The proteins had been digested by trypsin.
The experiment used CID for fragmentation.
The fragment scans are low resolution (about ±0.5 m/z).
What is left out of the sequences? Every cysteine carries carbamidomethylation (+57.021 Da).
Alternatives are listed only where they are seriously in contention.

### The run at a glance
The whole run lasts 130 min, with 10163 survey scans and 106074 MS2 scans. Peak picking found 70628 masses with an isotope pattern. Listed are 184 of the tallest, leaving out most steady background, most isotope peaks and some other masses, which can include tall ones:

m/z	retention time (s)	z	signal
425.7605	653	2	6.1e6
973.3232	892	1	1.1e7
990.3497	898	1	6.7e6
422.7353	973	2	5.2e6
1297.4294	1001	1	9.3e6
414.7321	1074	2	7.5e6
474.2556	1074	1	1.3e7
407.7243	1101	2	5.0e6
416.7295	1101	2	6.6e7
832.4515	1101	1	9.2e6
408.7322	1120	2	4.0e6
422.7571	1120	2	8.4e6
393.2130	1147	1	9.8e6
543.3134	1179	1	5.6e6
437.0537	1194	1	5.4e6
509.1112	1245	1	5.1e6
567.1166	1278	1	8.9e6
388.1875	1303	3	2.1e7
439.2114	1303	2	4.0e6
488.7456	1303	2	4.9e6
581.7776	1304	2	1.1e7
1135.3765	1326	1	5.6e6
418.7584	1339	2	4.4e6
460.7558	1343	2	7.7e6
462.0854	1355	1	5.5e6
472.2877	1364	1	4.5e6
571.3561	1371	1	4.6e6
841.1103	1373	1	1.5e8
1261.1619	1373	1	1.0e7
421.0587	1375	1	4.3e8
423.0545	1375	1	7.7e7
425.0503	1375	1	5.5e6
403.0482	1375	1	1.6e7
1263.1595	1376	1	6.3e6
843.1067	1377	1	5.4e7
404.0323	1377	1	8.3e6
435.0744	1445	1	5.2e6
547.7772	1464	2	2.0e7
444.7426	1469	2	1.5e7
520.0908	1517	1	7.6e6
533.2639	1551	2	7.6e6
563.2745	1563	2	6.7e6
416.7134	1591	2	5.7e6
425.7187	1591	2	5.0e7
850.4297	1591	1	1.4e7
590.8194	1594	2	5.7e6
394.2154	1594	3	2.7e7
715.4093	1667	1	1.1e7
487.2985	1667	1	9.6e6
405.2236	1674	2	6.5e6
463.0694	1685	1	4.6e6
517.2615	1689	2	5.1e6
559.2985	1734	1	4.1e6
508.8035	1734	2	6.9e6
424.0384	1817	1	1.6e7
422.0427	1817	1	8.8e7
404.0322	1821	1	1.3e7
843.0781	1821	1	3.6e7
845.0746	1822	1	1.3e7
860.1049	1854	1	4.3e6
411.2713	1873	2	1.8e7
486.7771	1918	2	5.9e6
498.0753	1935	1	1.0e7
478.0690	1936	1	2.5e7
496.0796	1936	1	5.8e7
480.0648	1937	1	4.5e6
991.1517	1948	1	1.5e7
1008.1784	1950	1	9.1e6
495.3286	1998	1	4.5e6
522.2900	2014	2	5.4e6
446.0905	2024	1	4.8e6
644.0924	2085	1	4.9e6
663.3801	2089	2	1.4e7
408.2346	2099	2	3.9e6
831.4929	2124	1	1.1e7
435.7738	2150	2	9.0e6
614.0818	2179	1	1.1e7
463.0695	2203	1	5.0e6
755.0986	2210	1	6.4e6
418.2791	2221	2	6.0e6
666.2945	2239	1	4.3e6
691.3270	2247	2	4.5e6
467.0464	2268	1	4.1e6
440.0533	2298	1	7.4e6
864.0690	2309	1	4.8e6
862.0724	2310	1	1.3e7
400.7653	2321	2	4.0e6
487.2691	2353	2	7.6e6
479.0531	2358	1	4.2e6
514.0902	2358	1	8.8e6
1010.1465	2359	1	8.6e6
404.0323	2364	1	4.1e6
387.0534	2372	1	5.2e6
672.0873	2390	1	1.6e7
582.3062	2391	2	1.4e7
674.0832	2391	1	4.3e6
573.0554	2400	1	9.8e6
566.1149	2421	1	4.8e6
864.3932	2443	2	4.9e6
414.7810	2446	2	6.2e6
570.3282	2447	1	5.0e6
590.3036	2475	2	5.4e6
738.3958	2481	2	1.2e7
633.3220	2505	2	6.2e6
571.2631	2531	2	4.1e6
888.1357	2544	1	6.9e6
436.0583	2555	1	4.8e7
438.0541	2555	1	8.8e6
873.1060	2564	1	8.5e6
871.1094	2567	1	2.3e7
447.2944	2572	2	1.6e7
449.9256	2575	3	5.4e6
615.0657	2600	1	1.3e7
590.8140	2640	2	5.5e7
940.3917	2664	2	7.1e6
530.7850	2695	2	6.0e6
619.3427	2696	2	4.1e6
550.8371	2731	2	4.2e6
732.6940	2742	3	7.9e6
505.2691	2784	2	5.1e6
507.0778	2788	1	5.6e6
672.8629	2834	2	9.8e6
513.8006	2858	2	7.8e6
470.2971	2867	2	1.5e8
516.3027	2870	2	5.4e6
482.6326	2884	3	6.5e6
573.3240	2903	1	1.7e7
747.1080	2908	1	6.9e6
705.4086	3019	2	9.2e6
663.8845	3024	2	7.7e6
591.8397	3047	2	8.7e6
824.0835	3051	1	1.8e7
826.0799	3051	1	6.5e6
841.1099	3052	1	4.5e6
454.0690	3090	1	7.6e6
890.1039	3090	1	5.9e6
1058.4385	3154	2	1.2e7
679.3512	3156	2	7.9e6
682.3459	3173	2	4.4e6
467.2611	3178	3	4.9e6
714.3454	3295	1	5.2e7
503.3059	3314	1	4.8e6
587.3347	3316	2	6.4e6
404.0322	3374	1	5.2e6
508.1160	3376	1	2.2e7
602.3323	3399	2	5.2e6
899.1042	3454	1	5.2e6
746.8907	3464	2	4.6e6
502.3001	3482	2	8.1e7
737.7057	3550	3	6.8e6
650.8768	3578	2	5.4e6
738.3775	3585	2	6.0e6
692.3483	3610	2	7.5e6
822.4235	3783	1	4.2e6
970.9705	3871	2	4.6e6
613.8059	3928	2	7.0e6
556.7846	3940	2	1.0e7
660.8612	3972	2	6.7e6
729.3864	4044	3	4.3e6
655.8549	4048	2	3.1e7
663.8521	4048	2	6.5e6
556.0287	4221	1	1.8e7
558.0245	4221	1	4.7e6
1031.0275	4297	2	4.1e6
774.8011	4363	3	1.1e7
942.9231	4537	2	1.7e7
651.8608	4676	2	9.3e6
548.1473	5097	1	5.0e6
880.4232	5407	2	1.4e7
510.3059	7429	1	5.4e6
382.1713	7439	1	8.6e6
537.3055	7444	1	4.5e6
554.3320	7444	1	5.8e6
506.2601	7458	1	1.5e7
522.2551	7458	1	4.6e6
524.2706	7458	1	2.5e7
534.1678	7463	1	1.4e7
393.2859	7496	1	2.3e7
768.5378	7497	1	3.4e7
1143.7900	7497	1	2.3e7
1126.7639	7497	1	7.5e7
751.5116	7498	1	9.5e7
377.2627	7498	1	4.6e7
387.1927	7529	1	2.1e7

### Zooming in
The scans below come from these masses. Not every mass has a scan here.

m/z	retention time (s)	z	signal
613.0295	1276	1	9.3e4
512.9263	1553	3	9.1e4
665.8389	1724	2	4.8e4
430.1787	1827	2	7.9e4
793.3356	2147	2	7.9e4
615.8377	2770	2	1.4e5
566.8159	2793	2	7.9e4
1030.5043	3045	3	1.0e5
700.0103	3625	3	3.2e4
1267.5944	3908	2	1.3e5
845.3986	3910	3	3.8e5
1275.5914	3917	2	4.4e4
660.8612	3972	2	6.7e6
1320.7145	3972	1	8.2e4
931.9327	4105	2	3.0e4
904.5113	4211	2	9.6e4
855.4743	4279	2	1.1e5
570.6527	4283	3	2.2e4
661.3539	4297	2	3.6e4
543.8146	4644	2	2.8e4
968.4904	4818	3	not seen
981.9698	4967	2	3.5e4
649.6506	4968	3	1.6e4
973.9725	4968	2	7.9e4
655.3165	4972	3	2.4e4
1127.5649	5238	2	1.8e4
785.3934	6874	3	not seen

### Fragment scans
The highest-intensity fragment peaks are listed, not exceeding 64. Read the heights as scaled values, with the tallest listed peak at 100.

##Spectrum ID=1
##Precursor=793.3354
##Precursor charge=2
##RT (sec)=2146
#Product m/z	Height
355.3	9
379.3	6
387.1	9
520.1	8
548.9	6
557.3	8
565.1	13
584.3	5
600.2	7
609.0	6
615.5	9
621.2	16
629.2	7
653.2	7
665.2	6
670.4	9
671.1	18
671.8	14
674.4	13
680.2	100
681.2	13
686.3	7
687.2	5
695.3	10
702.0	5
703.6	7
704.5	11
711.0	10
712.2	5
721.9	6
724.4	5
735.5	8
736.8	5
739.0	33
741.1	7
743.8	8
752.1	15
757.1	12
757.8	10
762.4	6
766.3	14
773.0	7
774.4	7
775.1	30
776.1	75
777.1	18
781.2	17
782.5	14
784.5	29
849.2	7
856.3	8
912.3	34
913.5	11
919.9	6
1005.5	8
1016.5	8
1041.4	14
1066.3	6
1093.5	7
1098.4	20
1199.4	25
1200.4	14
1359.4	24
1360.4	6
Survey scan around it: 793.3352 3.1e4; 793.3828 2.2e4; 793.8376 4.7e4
What each peak is:
m/z 387.1: b3
m/z 520.1: y4
m/z 600.2: y10 2+
m/z 621.2: y5
m/z 674.4: b6
m/z 680.2: y11 2+
m/z 736.8: y12 2+
m/z 781.2: y6
m/z 784.5: parent-H2O 2+
m/z 912.3: y7
m/z 913.5: y7 M+1
m/z 1041.4: y8
m/z 1066.3: b9
m/z 1098.4: y9
m/z 1199.4: y10
m/z 1200.4: y10 M+1
m/z 1359.4: y11
m/z 1360.4: y11 M+1
Top candidate: LICTGEMCTSEER
Match confidence: 99%

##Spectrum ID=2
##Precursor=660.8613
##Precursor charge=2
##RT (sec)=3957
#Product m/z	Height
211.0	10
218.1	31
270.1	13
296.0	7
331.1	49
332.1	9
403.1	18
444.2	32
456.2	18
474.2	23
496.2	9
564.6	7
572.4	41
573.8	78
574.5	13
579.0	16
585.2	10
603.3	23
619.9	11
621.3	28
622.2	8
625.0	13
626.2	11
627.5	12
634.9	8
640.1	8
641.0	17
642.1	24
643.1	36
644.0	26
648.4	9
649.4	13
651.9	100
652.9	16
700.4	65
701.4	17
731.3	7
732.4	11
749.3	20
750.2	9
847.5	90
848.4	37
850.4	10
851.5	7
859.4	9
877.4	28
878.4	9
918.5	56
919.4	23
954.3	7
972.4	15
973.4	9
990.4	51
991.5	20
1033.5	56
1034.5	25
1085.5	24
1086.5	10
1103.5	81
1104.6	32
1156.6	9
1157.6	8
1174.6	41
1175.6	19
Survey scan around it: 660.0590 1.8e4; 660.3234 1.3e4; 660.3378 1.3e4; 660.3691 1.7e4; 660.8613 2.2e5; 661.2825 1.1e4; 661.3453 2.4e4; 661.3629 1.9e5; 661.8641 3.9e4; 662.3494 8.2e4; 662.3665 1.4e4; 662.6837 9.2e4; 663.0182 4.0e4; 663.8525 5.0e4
What each peak is:
m/z 218.1: y2
m/z 270.1: b3-H2O
m/z 331.1: y3
m/z 403.1: b4
m/z 444.2: y4
m/z 456.2: b5-H2O
m/z 474.2: b5
m/z 572.4: y5
m/z 573.8: y10 2+
m/z 603.3: b6-H2O
m/z 621.3: b6
m/z 622.2: b6 M+1
m/z 651.9: parent-H2O 2+
m/z 700.4: y6
m/z 701.4: y6 M+1
m/z 731.3: b7-H2O
m/z 749.3: b7
m/z 750.2: b7 M+1
m/z 847.5: y7
m/z 848.4: y7 M+1
m/z 859.4: b8-H2O
m/z 877.4: b8
m/z 878.4: b8 M+1
m/z 918.5: y8
m/z 919.4: y8 M+1
m/z 972.4: b9-H2O
m/z 990.4: b9
m/z 991.5: b9 M+1
m/z 1033.5: y9
m/z 1034.5: y9 M+1
m/z 1085.5: b10-H2O
m/z 1103.5: b10
m/z 1104.6: b10 M+1
m/z 1156.6: b11-H2O
m/z 1174.6: b11
m/z 1175.6: b11 M+1
Top candidate: SSLDAFQQILAK
Match confidence: 99%

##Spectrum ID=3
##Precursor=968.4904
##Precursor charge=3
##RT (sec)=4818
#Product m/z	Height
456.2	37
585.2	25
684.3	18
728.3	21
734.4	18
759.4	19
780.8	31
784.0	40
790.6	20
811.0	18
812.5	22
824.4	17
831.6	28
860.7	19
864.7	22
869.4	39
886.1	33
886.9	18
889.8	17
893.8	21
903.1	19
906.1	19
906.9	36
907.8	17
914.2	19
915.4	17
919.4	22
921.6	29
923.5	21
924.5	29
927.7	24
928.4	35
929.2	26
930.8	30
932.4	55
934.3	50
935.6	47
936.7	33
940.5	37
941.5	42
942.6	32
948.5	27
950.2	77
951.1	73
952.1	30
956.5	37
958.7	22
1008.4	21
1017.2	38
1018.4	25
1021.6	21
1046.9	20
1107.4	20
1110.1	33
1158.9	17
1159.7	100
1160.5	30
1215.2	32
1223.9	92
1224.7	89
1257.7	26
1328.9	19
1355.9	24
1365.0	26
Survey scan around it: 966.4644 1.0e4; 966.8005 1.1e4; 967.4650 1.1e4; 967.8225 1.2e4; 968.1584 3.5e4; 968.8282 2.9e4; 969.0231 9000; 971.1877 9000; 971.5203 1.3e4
What each peak is:
m/z 456.2: y4
m/z 585.2: y5
m/z 684.3: y6
m/z 812.5: y7
m/z 869.4: y8
m/z 919.4: y18 2+
m/z 940.5: y9
m/z 1017.2: b21 2+
m/z 1158.9: b24 2+
m/z 1223.9: b25 2+
Top candidate: DLDAVDGGAHLDSPLGLVTDAGQVEPLAR selected as M+2
Match confidence: 90%

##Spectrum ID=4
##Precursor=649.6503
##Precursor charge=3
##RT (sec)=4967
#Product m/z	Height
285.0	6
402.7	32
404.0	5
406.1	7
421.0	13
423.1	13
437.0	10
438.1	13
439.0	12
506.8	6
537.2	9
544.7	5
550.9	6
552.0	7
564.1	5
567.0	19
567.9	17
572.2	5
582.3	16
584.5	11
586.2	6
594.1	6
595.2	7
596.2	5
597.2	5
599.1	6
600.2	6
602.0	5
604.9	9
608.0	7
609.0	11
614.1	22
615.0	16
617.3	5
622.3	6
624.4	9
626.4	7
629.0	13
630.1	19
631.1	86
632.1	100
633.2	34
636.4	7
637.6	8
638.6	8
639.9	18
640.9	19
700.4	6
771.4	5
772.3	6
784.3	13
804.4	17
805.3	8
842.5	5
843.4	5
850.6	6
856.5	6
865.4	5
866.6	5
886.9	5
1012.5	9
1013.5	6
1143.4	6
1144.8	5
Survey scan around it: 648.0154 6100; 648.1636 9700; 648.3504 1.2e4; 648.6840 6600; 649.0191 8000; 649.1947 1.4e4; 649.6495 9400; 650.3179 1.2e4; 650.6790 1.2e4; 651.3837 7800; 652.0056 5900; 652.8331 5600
What each peak is:
m/z 402.7: y7 2+
m/z 406.1: y3
m/z 506.8: b9 2+
m/z 537.2: y4
m/z 582.3: y10 2+
m/z 584.5: b5
m/z 632.1: y5-H2O
m/z 633.2: y5-H2O M+1
m/z 771.4: b14 2+
m/z 784.3: b7
m/z 804.4: y7
m/z 805.3: y7 M+1
m/z 865.4: b8-H2O
m/z 886.9: b16 2+
m/z 1012.5: b9
m/z 1013.5: b9 M+1
m/z 1143.4: b10
Top candidate: LELDLAEVEMPGLMACR
Match confidence: 90%

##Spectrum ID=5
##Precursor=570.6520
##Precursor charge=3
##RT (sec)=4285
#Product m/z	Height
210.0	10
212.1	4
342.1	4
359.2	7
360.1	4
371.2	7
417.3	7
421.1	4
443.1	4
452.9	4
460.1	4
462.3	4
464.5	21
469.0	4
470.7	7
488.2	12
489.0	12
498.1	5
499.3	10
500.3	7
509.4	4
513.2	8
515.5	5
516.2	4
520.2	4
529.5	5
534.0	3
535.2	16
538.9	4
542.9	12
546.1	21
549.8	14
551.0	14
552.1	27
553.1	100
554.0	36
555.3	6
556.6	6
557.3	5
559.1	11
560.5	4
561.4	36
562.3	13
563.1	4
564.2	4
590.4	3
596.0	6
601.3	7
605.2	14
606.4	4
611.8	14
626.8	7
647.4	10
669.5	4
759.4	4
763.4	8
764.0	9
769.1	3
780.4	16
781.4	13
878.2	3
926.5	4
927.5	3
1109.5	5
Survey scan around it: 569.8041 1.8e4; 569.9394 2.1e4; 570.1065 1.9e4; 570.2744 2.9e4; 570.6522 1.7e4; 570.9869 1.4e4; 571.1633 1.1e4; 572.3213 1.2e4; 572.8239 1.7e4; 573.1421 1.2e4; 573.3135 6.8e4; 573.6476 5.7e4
What each peak is:
m/z 417.3: y3
m/z 488.2: y4
m/z 498.1: b5
m/z 542.9: y10 2+
m/z 601.3: y5
m/z 611.8: b12 2+
m/z 647.4: b13 2+
m/z 763.4: y14 2+
m/z 1109.5: b11
Top candidate: AILAEQPDISAIAELR
Match confidence: 90%

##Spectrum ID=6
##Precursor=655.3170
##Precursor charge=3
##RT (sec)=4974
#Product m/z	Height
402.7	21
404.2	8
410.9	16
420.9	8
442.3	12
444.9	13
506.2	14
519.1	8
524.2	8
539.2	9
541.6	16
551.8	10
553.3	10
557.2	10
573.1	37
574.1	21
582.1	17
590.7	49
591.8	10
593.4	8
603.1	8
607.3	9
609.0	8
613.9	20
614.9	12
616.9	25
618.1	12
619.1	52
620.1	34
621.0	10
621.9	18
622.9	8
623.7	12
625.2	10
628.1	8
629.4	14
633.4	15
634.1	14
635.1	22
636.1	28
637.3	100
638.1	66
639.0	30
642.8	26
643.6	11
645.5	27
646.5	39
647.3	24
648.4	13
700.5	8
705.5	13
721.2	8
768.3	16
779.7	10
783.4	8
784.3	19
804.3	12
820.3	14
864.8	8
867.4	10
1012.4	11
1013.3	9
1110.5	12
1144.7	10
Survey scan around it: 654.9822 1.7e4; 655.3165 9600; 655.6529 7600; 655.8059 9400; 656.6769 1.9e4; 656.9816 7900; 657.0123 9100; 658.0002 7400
What each peak is: no ion series assigned
Top candidate: no reliable match

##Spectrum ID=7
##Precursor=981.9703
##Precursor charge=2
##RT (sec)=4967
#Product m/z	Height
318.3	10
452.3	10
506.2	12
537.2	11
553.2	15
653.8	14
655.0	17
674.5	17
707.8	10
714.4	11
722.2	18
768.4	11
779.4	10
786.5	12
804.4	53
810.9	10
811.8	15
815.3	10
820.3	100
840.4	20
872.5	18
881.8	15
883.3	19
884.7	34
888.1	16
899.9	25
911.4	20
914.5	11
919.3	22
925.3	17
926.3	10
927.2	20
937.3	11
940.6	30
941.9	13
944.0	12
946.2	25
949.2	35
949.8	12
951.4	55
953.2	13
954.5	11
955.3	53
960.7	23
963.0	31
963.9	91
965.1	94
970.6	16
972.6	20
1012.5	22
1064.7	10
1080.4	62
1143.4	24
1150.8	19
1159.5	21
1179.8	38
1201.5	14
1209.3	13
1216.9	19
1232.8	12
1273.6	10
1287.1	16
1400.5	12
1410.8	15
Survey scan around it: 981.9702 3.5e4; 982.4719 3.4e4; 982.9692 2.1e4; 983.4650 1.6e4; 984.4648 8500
Against scan 4, the neutral mass is about 16.00 Da heavier. Shared peaks include scan 4's b9, y4 and y7. Moved by the same mass: that scan's b10 to 1159.5.
What each peak is:
m/z 537.2: y4
m/z 655.0: y11 2+ or b6
m/z 804.4: y7
m/z 883.3: b8
m/z 951.4: y8
m/z 1012.5: b9
m/z 1080.4: y9
m/z 1159.5: b10
m/z 1179.8: y10
Top candidate: LELDLAEVEM(ox)PGLMACR
Match confidence: 55%
Not ruled out: LELDLAEVEMPGLM(ox)ACR - 40%
Positional isomers that this scan does not fully resolve.

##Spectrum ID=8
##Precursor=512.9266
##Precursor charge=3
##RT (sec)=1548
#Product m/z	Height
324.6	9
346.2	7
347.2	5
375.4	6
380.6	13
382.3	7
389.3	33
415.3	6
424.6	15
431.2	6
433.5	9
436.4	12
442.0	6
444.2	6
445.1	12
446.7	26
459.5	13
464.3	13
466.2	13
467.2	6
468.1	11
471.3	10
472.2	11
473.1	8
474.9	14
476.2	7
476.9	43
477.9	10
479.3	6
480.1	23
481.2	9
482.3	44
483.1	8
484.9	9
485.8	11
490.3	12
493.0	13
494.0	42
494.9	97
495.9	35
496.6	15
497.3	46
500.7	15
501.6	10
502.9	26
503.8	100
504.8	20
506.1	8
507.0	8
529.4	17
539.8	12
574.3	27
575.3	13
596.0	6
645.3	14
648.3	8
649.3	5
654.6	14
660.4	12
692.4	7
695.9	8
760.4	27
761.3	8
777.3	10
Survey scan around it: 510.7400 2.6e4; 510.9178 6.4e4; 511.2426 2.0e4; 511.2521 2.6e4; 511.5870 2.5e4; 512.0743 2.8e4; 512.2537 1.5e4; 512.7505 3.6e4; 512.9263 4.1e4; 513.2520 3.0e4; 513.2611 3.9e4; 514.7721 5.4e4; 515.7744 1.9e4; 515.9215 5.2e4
What each peak is:
m/z 324.6: b7 2+
m/z 346.2: y3
m/z 389.3: b8 2+
m/z 445.1: y8 2+
m/z 446.7: b9 2+
m/z 480.1: b5
m/z 481.2: b5 M+1
m/z 482.3: b10 2+
m/z 529.4: y10 2+
m/z 539.8: b11 2+
m/z 574.3: y5
m/z 575.3: y5 M+1
m/z 645.3: y6
m/z 648.3: b7
m/z 660.4: b13 2+
m/z 695.9: b14 2+
m/z 760.4: y7
m/z 761.3: y7 M+1
m/z 777.3: b8
Top candidate: TAHAVPAEDADIQAK
Match confidence: 99%

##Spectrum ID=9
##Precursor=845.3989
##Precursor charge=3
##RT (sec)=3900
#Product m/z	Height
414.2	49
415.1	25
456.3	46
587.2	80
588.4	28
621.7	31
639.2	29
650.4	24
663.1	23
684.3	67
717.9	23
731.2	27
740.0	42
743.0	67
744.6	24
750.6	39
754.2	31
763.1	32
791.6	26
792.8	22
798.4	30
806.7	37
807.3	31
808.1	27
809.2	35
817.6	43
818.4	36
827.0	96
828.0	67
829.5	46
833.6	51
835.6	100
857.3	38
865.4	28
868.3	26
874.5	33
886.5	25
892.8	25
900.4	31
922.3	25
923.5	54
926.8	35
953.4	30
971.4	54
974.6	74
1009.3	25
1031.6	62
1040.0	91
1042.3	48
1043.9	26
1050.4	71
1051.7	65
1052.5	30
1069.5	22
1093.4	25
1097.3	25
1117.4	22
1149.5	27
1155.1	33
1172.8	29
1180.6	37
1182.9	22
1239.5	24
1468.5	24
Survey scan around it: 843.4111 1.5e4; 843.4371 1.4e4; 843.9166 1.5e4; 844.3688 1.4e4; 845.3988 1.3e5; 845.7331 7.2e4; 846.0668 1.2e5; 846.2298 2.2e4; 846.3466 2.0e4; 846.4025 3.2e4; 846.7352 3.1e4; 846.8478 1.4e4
What each peak is:
m/z 456.3: y4
m/z 587.2: y5
m/z 588.4: y5 M+1
m/z 639.2: y11 2+
m/z 684.3: b14-H2O 2+
m/z 743.0: b15 2+
m/z 806.7: b16 2+
m/z 835.6: b17 2+
m/z 865.4: y7
m/z 874.5: y16 2+
m/z 892.8: b18 2+
m/z 900.4: b9
m/z 922.3: y8
m/z 953.4: b10-H2O
m/z 971.4: b10
m/z 974.6: b19 2+
m/z 1040.0: b20 2+
m/z 1050.4: y9
m/z 1093.4: y20-H2O 2+
m/z 1149.5: y10
m/z 1180.6: b23 2+
m/z 1239.5: b13-H2O
Top candidate: AGDSTPEELANATQVQGDYMPIAR
Match confidence: 99%

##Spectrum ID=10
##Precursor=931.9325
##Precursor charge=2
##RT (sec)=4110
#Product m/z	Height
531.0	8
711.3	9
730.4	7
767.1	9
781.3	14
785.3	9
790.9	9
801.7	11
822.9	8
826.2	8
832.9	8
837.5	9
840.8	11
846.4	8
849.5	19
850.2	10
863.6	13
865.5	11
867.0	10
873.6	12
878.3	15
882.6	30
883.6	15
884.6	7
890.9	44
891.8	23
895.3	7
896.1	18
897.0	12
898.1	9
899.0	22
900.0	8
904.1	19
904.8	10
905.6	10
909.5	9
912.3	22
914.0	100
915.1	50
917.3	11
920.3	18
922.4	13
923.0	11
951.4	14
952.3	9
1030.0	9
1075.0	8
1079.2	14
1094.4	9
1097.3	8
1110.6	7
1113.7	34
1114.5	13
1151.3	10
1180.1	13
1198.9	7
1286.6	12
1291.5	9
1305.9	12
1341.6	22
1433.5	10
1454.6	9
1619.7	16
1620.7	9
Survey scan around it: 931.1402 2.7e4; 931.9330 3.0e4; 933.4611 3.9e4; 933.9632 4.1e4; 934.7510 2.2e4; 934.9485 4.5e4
What each peak is:
m/z 801.7: y13 2+
m/z 837.5: y7
m/z 895.3: b7-NH3
m/z 912.3: b7
m/z 923.0: parent-H2O 2+
m/z 951.4: y8
m/z 952.3: y8 M+1
m/z 1079.2: y9
m/z 1286.6: b10-H2O
m/z 1341.6: y11
m/z 1433.5: b11
m/z 1454.6: y12
m/z 1619.7: b13
m/z 1620.7: b13 M+1
Top candidate: NFFIYVQNYDEADPK
Match confidence: 90%

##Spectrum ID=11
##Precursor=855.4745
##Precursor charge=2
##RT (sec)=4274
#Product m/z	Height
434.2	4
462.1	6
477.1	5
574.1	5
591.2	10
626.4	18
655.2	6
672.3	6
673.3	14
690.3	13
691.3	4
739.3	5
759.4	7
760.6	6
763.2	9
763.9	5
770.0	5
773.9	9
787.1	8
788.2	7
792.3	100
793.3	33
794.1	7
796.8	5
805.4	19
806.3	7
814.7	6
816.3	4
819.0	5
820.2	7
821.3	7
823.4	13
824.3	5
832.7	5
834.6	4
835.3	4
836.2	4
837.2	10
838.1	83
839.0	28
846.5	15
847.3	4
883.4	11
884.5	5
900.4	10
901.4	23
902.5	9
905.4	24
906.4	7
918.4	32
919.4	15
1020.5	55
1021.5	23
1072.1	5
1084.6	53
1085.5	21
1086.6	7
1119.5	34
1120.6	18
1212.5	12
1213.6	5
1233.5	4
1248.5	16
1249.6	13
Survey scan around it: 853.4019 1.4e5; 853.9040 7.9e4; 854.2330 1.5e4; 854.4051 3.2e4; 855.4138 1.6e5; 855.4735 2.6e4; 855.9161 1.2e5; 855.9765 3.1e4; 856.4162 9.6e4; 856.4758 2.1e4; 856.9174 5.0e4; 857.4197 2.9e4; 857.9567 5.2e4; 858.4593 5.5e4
What each peak is:
m/z 626.4: b6
m/z 672.3: y6
m/z 759.4: y7
m/z 838.1: b8
m/z 839.0: b8 M+1
m/z 846.5: parent-H2O 2+
m/z 1020.5: b10-H2O
m/z 1084.6: y10
m/z 1085.5: y10 M+1
m/z 1212.5: y11
m/z 1213.6: y11 M+1
Top candidate: AILAEQPDISAIAELR
Match confidence: 90%

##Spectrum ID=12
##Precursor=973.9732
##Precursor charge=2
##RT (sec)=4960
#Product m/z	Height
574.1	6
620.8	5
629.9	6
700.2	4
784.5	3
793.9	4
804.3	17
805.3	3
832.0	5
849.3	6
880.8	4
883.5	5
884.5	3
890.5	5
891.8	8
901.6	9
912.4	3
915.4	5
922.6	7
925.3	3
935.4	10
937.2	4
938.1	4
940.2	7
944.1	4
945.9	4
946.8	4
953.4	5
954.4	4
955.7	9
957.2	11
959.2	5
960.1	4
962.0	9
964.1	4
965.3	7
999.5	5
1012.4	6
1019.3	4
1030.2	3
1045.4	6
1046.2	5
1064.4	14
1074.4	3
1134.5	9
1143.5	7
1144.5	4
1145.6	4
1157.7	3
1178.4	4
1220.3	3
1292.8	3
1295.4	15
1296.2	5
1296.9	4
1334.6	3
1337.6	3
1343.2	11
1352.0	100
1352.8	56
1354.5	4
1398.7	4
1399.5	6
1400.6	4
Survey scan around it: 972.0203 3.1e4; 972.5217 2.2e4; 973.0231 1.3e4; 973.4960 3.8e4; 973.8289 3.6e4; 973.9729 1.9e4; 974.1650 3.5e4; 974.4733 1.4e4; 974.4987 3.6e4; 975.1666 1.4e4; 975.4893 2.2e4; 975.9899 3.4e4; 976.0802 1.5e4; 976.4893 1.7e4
What each peak is:
m/z 804.3: y7
m/z 805.3: y7 M+1
m/z 883.5: b8
m/z 884.5: b8 M+1
m/z 935.4: y8
m/z 1064.4: y9
m/z 1143.5: b10
m/z 1144.5: b10 M+1
Top candidate: LELDLAEVEMPGLMACR
Match confidence: 90%

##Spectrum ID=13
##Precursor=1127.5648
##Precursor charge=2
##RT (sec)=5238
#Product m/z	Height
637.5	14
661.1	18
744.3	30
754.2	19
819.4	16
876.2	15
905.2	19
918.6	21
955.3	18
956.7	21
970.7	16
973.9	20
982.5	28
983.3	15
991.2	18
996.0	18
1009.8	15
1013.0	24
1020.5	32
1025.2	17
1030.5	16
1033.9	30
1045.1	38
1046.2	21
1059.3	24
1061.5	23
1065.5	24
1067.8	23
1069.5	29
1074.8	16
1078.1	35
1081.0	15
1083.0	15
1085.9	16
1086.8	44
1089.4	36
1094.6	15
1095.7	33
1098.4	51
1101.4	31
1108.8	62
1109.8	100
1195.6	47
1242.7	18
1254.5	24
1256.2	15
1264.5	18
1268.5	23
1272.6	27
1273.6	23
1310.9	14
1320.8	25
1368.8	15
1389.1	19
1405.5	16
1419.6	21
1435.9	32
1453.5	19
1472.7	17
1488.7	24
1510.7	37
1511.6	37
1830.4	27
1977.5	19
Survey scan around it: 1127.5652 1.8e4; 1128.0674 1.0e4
What each peak is:
m/z 744.3: b7
m/z 819.4: y8
m/z 982.5: y9
m/z 1195.6: y11
m/z 1272.6: b12
m/z 1273.6: b12 M+1
m/z 1435.9: b13
m/z 1453.5: y13
m/z 1488.7: b14-H2O
m/z 1510.7: y14
m/z 1511.6: y14 M+1
Top candidate: GLFSLILGEENVYAATDDAQK
Match confidence: 90%

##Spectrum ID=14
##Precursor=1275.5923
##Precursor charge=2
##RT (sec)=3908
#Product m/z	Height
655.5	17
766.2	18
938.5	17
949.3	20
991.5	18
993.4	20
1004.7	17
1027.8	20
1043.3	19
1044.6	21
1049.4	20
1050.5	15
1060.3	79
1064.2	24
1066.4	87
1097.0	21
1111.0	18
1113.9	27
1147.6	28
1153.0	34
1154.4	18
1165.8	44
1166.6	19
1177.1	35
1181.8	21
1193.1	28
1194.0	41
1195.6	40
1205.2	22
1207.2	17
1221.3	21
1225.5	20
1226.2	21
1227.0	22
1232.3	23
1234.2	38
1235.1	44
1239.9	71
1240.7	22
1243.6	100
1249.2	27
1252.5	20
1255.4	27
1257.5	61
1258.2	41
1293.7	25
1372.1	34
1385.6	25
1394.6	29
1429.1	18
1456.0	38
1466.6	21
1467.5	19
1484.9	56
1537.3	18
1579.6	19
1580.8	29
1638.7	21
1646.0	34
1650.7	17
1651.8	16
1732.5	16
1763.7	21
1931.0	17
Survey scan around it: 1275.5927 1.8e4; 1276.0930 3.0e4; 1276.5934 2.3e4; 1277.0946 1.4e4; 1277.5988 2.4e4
Relative to scan 9, this peptide measures about 16.00 Da heavier. Shifted by that mass: that scan's y8 to 938.5, y9 to 1066.4, y10 to 1165.8.
What each peak is:
m/z 766.2: y6
m/z 938.5: y8
m/z 1049.4: y9-NH3
m/z 1050.5: y9-NH3 M+1
m/z 1060.3: y19 2+
m/z 1066.4: y9
m/z 1165.8: y10
m/z 1239.9: y23 2+
m/z 1257.5: b13
m/z 1293.7: y11
m/z 1385.6: b14
m/z 1394.6: y12
m/z 1466.6: b15-H2O
m/z 1467.5: b15-H2O M+1
m/z 1579.6: y14
m/z 1650.7: y15
m/z 1763.7: y16
Top candidate: AGDSTPEELANATQVQGDYM(ox)PIAR
Match confidence: 99%

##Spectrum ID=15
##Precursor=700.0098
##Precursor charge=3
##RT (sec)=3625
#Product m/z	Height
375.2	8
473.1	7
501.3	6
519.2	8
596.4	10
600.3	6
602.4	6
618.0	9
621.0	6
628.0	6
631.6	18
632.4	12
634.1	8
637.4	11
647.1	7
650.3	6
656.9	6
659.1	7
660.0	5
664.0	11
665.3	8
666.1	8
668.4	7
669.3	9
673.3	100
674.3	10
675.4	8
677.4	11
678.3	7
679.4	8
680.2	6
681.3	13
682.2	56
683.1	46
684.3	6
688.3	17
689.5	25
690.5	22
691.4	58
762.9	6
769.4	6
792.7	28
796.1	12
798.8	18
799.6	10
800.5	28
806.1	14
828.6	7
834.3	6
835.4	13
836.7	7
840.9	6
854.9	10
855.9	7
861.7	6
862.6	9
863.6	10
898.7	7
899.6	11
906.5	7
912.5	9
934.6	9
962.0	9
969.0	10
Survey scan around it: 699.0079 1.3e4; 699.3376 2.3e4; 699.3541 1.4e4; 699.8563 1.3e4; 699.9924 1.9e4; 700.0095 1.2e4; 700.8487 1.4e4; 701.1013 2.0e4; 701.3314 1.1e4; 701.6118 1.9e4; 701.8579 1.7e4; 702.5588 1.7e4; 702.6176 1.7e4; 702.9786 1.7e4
What each peak is:
m/z 602.4: b6
m/z 631.6: y7 or y13 2+
m/z 840.9: b17 2+
m/z 862.6: y17 2+ or y9
m/z 934.6: y19 2+
Top candidate: (ac)-MGGSRAFSLSSLCAAAAAATR
Match confidence: 40%

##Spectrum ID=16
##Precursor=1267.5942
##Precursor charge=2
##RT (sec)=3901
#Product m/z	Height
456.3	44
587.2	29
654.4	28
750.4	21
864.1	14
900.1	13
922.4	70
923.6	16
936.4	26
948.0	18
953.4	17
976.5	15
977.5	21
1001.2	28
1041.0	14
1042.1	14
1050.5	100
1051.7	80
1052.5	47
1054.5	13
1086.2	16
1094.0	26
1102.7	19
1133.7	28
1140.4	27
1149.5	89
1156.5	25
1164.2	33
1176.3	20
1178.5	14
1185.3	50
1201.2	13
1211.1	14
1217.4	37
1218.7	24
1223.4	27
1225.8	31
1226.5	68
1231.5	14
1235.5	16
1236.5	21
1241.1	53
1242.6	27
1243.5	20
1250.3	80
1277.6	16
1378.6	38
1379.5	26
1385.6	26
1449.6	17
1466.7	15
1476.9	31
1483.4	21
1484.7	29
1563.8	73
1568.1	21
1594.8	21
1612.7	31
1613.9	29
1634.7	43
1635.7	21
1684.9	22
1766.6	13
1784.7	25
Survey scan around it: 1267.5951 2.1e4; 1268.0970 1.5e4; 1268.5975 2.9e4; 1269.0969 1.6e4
The same neutral mass as scan 9, at another charge and at about the same time. Shared peaks include scan 9's y4, y5, y8, y9 and y10.
What each peak is:
m/z 456.3: y4
m/z 587.2: y5
m/z 750.4: y6
m/z 922.4: y8
m/z 953.4: b10-H2O
m/z 1050.5: y9
m/z 1102.7: y20 2+
m/z 1149.5: y10
m/z 1156.5: b12
m/z 1277.6: y11
m/z 1378.6: y12
m/z 1379.5: y12 M+1
m/z 1385.6: b14
m/z 1449.6: y13
m/z 1466.7: b15-H2O
m/z 1484.7: b15
m/z 1563.8: y14
m/z 1594.8: b16-H2O
m/z 1612.7: b16
m/z 1613.9: b16 M+1
m/z 1634.7: y15
m/z 1635.7: y15 M+1
m/z 1784.7: b18
Top candidate: AGDSTPEELANATQVQGDYMPIAR
Match confidence: 99%

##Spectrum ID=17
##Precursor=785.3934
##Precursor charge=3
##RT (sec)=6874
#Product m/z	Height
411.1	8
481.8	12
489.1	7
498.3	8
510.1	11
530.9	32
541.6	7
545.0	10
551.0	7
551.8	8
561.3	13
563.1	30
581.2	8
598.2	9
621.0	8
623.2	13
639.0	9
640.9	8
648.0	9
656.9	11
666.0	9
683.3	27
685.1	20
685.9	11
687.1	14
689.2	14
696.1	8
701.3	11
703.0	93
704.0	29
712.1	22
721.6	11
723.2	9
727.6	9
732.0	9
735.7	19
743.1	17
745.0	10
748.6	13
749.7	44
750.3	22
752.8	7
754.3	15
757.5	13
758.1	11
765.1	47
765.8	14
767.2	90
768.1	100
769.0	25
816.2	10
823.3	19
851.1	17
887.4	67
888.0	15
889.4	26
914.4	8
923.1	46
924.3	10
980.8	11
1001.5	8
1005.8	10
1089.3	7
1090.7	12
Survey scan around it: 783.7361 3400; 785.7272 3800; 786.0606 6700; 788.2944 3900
What each peak is:
m/z 411.1: b4
m/z 510.1: b5
m/z 541.6: b11 2+
m/z 581.2: b6 or y11 2+
m/z 701.3: y13 2+
m/z 758.1: y14 2+
m/z 887.4: y17 2+
m/z 889.4: y8
m/z 923.1: y18 2+
m/z 1089.3: y10
m/z 1090.7: b22 2+
Top candidate: (pyro)-QIADVAGAMLQIAEAAQLEDGTR
Match confidence: 90%

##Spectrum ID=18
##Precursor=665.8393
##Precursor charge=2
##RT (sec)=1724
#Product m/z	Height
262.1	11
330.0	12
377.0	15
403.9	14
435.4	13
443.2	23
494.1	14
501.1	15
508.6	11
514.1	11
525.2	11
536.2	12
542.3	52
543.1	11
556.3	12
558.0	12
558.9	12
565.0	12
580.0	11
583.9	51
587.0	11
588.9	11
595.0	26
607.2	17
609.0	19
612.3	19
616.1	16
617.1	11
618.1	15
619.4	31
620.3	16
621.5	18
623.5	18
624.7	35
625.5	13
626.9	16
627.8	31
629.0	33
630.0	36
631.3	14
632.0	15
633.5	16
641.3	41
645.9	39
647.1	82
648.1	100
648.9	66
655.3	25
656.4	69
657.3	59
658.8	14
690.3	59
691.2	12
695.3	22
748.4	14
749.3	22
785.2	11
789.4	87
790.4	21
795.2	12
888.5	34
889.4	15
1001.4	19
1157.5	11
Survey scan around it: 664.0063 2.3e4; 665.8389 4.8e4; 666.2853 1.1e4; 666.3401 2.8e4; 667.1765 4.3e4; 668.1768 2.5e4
What each peak is:
m/z 262.1: y2
m/z 330.0: b3
m/z 443.2: b4
m/z 525.2: b5-NH3
m/z 542.3: b5
m/z 543.1: b5 M+1
m/z 609.0: y12 2+
m/z 619.4: y6
m/z 620.3: y6 M+1
m/z 641.3: b6
m/z 690.3: y7
m/z 691.2: y7 M+1
m/z 789.4: y8
m/z 790.4: y8 M+1
m/z 888.5: y9
m/z 889.4: y9 M+1
m/z 1001.4: y10
Top candidate: NSQLVVANAGDSR
Match confidence: 99%

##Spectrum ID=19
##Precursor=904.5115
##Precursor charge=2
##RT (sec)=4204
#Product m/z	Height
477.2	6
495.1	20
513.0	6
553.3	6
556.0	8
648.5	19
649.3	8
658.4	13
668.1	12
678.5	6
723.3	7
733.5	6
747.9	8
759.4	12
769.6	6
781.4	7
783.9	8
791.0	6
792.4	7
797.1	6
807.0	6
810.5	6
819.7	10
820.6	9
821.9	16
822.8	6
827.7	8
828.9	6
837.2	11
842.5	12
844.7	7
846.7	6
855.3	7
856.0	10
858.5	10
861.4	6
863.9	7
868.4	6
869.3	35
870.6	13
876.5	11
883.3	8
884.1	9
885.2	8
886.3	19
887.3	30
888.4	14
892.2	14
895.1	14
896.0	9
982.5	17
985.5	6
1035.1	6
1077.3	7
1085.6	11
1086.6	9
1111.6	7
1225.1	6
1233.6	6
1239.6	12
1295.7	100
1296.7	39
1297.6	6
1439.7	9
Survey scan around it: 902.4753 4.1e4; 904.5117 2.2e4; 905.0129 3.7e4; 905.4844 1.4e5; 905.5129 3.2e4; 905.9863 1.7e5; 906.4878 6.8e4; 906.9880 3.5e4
What each peak is:
m/z 495.1: b6-H2O
m/z 648.5: y13 2+
m/z 658.4: y6
m/z 723.3: b8
m/z 733.5: y15 2+
m/z 759.4: y7
m/z 791.0: y16 2+
m/z 810.5: y17-H2O 2+
m/z 819.7: y17 2+
m/z 858.5: y8
m/z 1085.6: y11
m/z 1086.6: y11 M+1
m/z 1233.6: b14-H2O
m/z 1295.7: y13
m/z 1296.7: y13 M+1
Top candidate: GIGN(deam)GIPIGAVVTTPEIAK
Match confidence: 80%

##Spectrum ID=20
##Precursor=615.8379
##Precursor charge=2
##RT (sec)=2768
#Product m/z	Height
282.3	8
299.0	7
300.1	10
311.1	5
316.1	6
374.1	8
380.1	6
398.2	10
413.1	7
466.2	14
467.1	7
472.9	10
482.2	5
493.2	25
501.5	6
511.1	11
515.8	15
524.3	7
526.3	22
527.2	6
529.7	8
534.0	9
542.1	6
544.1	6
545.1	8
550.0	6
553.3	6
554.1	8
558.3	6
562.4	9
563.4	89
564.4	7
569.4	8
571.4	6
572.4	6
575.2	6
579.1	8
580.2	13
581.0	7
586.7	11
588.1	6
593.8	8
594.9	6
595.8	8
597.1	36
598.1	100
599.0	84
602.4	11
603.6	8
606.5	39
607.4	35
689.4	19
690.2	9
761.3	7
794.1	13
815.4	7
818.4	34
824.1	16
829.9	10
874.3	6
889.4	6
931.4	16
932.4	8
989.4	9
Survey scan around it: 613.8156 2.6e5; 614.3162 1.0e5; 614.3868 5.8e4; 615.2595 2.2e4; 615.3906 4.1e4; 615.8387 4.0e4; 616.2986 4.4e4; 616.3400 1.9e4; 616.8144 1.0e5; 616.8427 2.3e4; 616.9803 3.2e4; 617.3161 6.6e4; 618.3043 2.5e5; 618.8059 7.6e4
What each peak is:
m/z 282.3: b3-H2O
m/z 300.1: b3
m/z 374.1: y3
m/z 413.1: b4
m/z 466.2: y8 2+
m/z 515.8: y9 2+
m/z 524.3: b5-H2O
m/z 602.4: y5
m/z 606.5: parent-H2O 2+
m/z 689.4: y6
m/z 690.2: y6 M+1
m/z 818.4: y7
m/z 931.4: y8
m/z 932.4: y8 M+1
Top candidate: ISVLESDIAQR
Match confidence: 99%

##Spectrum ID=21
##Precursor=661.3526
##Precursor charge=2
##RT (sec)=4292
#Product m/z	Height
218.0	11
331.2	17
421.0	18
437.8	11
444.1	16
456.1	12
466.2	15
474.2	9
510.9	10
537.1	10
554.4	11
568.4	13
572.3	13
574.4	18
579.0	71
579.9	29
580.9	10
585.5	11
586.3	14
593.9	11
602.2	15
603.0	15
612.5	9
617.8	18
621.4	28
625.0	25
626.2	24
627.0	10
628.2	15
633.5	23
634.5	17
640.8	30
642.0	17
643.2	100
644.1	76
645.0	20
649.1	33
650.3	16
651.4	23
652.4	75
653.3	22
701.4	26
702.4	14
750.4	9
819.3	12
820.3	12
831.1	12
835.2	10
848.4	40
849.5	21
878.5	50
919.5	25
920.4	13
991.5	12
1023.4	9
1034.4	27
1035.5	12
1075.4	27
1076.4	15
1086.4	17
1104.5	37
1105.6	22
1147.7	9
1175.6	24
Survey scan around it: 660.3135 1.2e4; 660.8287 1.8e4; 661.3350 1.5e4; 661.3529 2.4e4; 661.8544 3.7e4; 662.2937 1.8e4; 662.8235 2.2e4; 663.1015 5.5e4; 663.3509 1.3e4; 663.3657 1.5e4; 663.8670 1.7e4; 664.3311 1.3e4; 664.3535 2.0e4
Relative to scan 2, the neutral mass is about 0.98 Da heavier. Recurring here: scan 2's b5, y2, y3 and y5.
What each peak is:
m/z 218.0: y2
m/z 331.2: y3
m/z 474.2: b5
m/z 572.3: y5
m/z 574.4: y10 2+
m/z 617.8: y11 2+
m/z 652.4: parent-H2O 2+
m/z 701.4: y6
m/z 702.4: y6 M+1
m/z 750.4: b7
m/z 848.4: y7
m/z 849.5: y7 M+1
m/z 878.5: b8
m/z 919.5: y8
m/z 920.4: y8 M+1
m/z 991.5: b9
m/z 1034.4: y9
m/z 1035.5: y9 M+1
m/z 1104.5: b10
m/z 1105.6: b10 M+1
m/z 1147.7: y10
m/z 1175.6: b11
Top candidate: SSLDAFQ(deam)QILAK
Match confidence: 99%

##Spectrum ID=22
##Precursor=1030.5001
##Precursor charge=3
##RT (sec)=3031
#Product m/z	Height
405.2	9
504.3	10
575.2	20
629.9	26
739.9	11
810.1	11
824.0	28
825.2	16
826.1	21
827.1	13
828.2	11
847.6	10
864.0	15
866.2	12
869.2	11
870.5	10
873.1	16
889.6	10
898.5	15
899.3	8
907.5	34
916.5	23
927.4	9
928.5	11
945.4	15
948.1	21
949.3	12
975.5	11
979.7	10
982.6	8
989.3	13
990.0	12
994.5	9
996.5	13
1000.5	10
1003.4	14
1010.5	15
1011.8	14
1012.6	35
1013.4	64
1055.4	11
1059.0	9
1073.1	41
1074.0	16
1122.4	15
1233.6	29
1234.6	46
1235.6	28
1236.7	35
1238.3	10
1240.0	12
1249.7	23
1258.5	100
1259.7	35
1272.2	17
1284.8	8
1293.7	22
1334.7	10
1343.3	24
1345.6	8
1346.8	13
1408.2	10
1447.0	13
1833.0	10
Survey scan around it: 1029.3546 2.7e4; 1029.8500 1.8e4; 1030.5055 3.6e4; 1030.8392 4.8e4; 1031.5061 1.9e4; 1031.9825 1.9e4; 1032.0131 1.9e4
What each peak is:
m/z 405.2: y3
m/z 504.3: y4
m/z 575.2: y5
m/z 629.9: y12 2+
m/z 864.0: b17-H2O 2+
m/z 873.1: b17 2+
m/z 907.5: b18-H2O 2+
m/z 916.5: b18 2+
m/z 927.4: b10-H2O
m/z 945.4: b10
m/z 975.5: y9
m/z 1000.5: b20 2+
m/z 1073.1: y20 2+
m/z 1122.4: b22 2+ or y21 2+
m/z 1236.7: y23 2+
m/z 1258.5: y12
m/z 1272.2: y24 2+
m/z 1284.8: b26-H2O 2+
m/z 1293.7: b26 2+
m/z 1343.3: b27 2+
m/z 1345.6: y13
Top candidate: SATSTVAEVVPQKDTETSPADETAVAVEEK
Match confidence: 90%

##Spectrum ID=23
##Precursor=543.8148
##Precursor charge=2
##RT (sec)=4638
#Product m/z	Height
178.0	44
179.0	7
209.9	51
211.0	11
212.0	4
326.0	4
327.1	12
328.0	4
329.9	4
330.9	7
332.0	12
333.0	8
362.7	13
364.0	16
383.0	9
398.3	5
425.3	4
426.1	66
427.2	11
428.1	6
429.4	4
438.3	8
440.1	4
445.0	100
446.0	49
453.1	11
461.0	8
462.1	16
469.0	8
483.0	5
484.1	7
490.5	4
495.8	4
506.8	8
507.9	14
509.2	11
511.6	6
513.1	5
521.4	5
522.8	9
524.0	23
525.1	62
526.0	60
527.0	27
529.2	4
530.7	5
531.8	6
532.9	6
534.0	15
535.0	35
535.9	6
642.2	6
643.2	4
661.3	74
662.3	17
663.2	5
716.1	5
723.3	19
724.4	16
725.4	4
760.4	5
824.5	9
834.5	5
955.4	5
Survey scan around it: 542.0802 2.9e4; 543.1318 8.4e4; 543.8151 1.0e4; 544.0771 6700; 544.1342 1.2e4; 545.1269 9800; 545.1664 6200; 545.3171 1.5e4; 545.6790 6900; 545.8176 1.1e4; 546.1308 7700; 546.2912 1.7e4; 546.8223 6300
What each peak is:
m/z 209.9: b2-H2O
m/z 327.1: b3
m/z 364.0: y3
m/z 398.3: a4
m/z 426.1: b4
m/z 427.2: b4 M+1
m/z 535.0: parent-H2O 2+
m/z 661.3: y6
m/z 662.3: y6 M+1
m/z 723.3: b7
m/z 760.4: y7
m/z 824.5: b8
Top candidate: LNVVPTVTML
Match confidence: 98%

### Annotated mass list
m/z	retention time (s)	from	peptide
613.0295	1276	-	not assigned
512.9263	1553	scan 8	TAHAVPAEDADIQAK
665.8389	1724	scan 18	NSQLVVANAGDSR
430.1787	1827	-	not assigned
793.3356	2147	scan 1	LICTGEMCTSEER
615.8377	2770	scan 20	ISVLESDIAQR
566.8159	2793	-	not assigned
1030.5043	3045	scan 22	SATSTVAEVVPQKDTETSPADETAVAVEEK
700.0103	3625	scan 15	(ac)-MGGSRAFSLSSLCAAAAAATR (only a guess)
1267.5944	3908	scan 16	AGDSTPEELANATQVQGDYMPIAR
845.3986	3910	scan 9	AGDSTPEELANATQVQGDYMPIAR
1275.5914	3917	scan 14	AGDSTPEELANATQVQGDYM(ox)PIAR
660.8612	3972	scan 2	SSLDAFQQILAK
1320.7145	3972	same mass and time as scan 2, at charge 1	SSLDAFQQILAK
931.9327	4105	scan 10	NFFIYVQNYDEADPK
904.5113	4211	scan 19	GIGN(deam)GIPIGAVVTTPEIAK (uncertain)
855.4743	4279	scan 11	AILAEQPDISAIAELR
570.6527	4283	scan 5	AILAEQPDISAIAELR
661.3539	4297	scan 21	SSLDAFQ(deam)QILAK
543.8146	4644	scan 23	LNVVPTVTML
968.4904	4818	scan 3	DLDAVDGGAHLDSPLGLVTDAGQVEPLAR selected as M+2
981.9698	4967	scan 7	LELDLAEVEM(ox)PGLMACR (site uncertain)
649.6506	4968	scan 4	LELDLAEVEMPGLMACR
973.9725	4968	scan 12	LELDLAEVEMPGLMACR
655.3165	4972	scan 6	not assigned
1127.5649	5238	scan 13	GLFSLILGEENVYAATDDAQK
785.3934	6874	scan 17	(pyro)-QIADVAGAMLQIAEAAQLEDGTR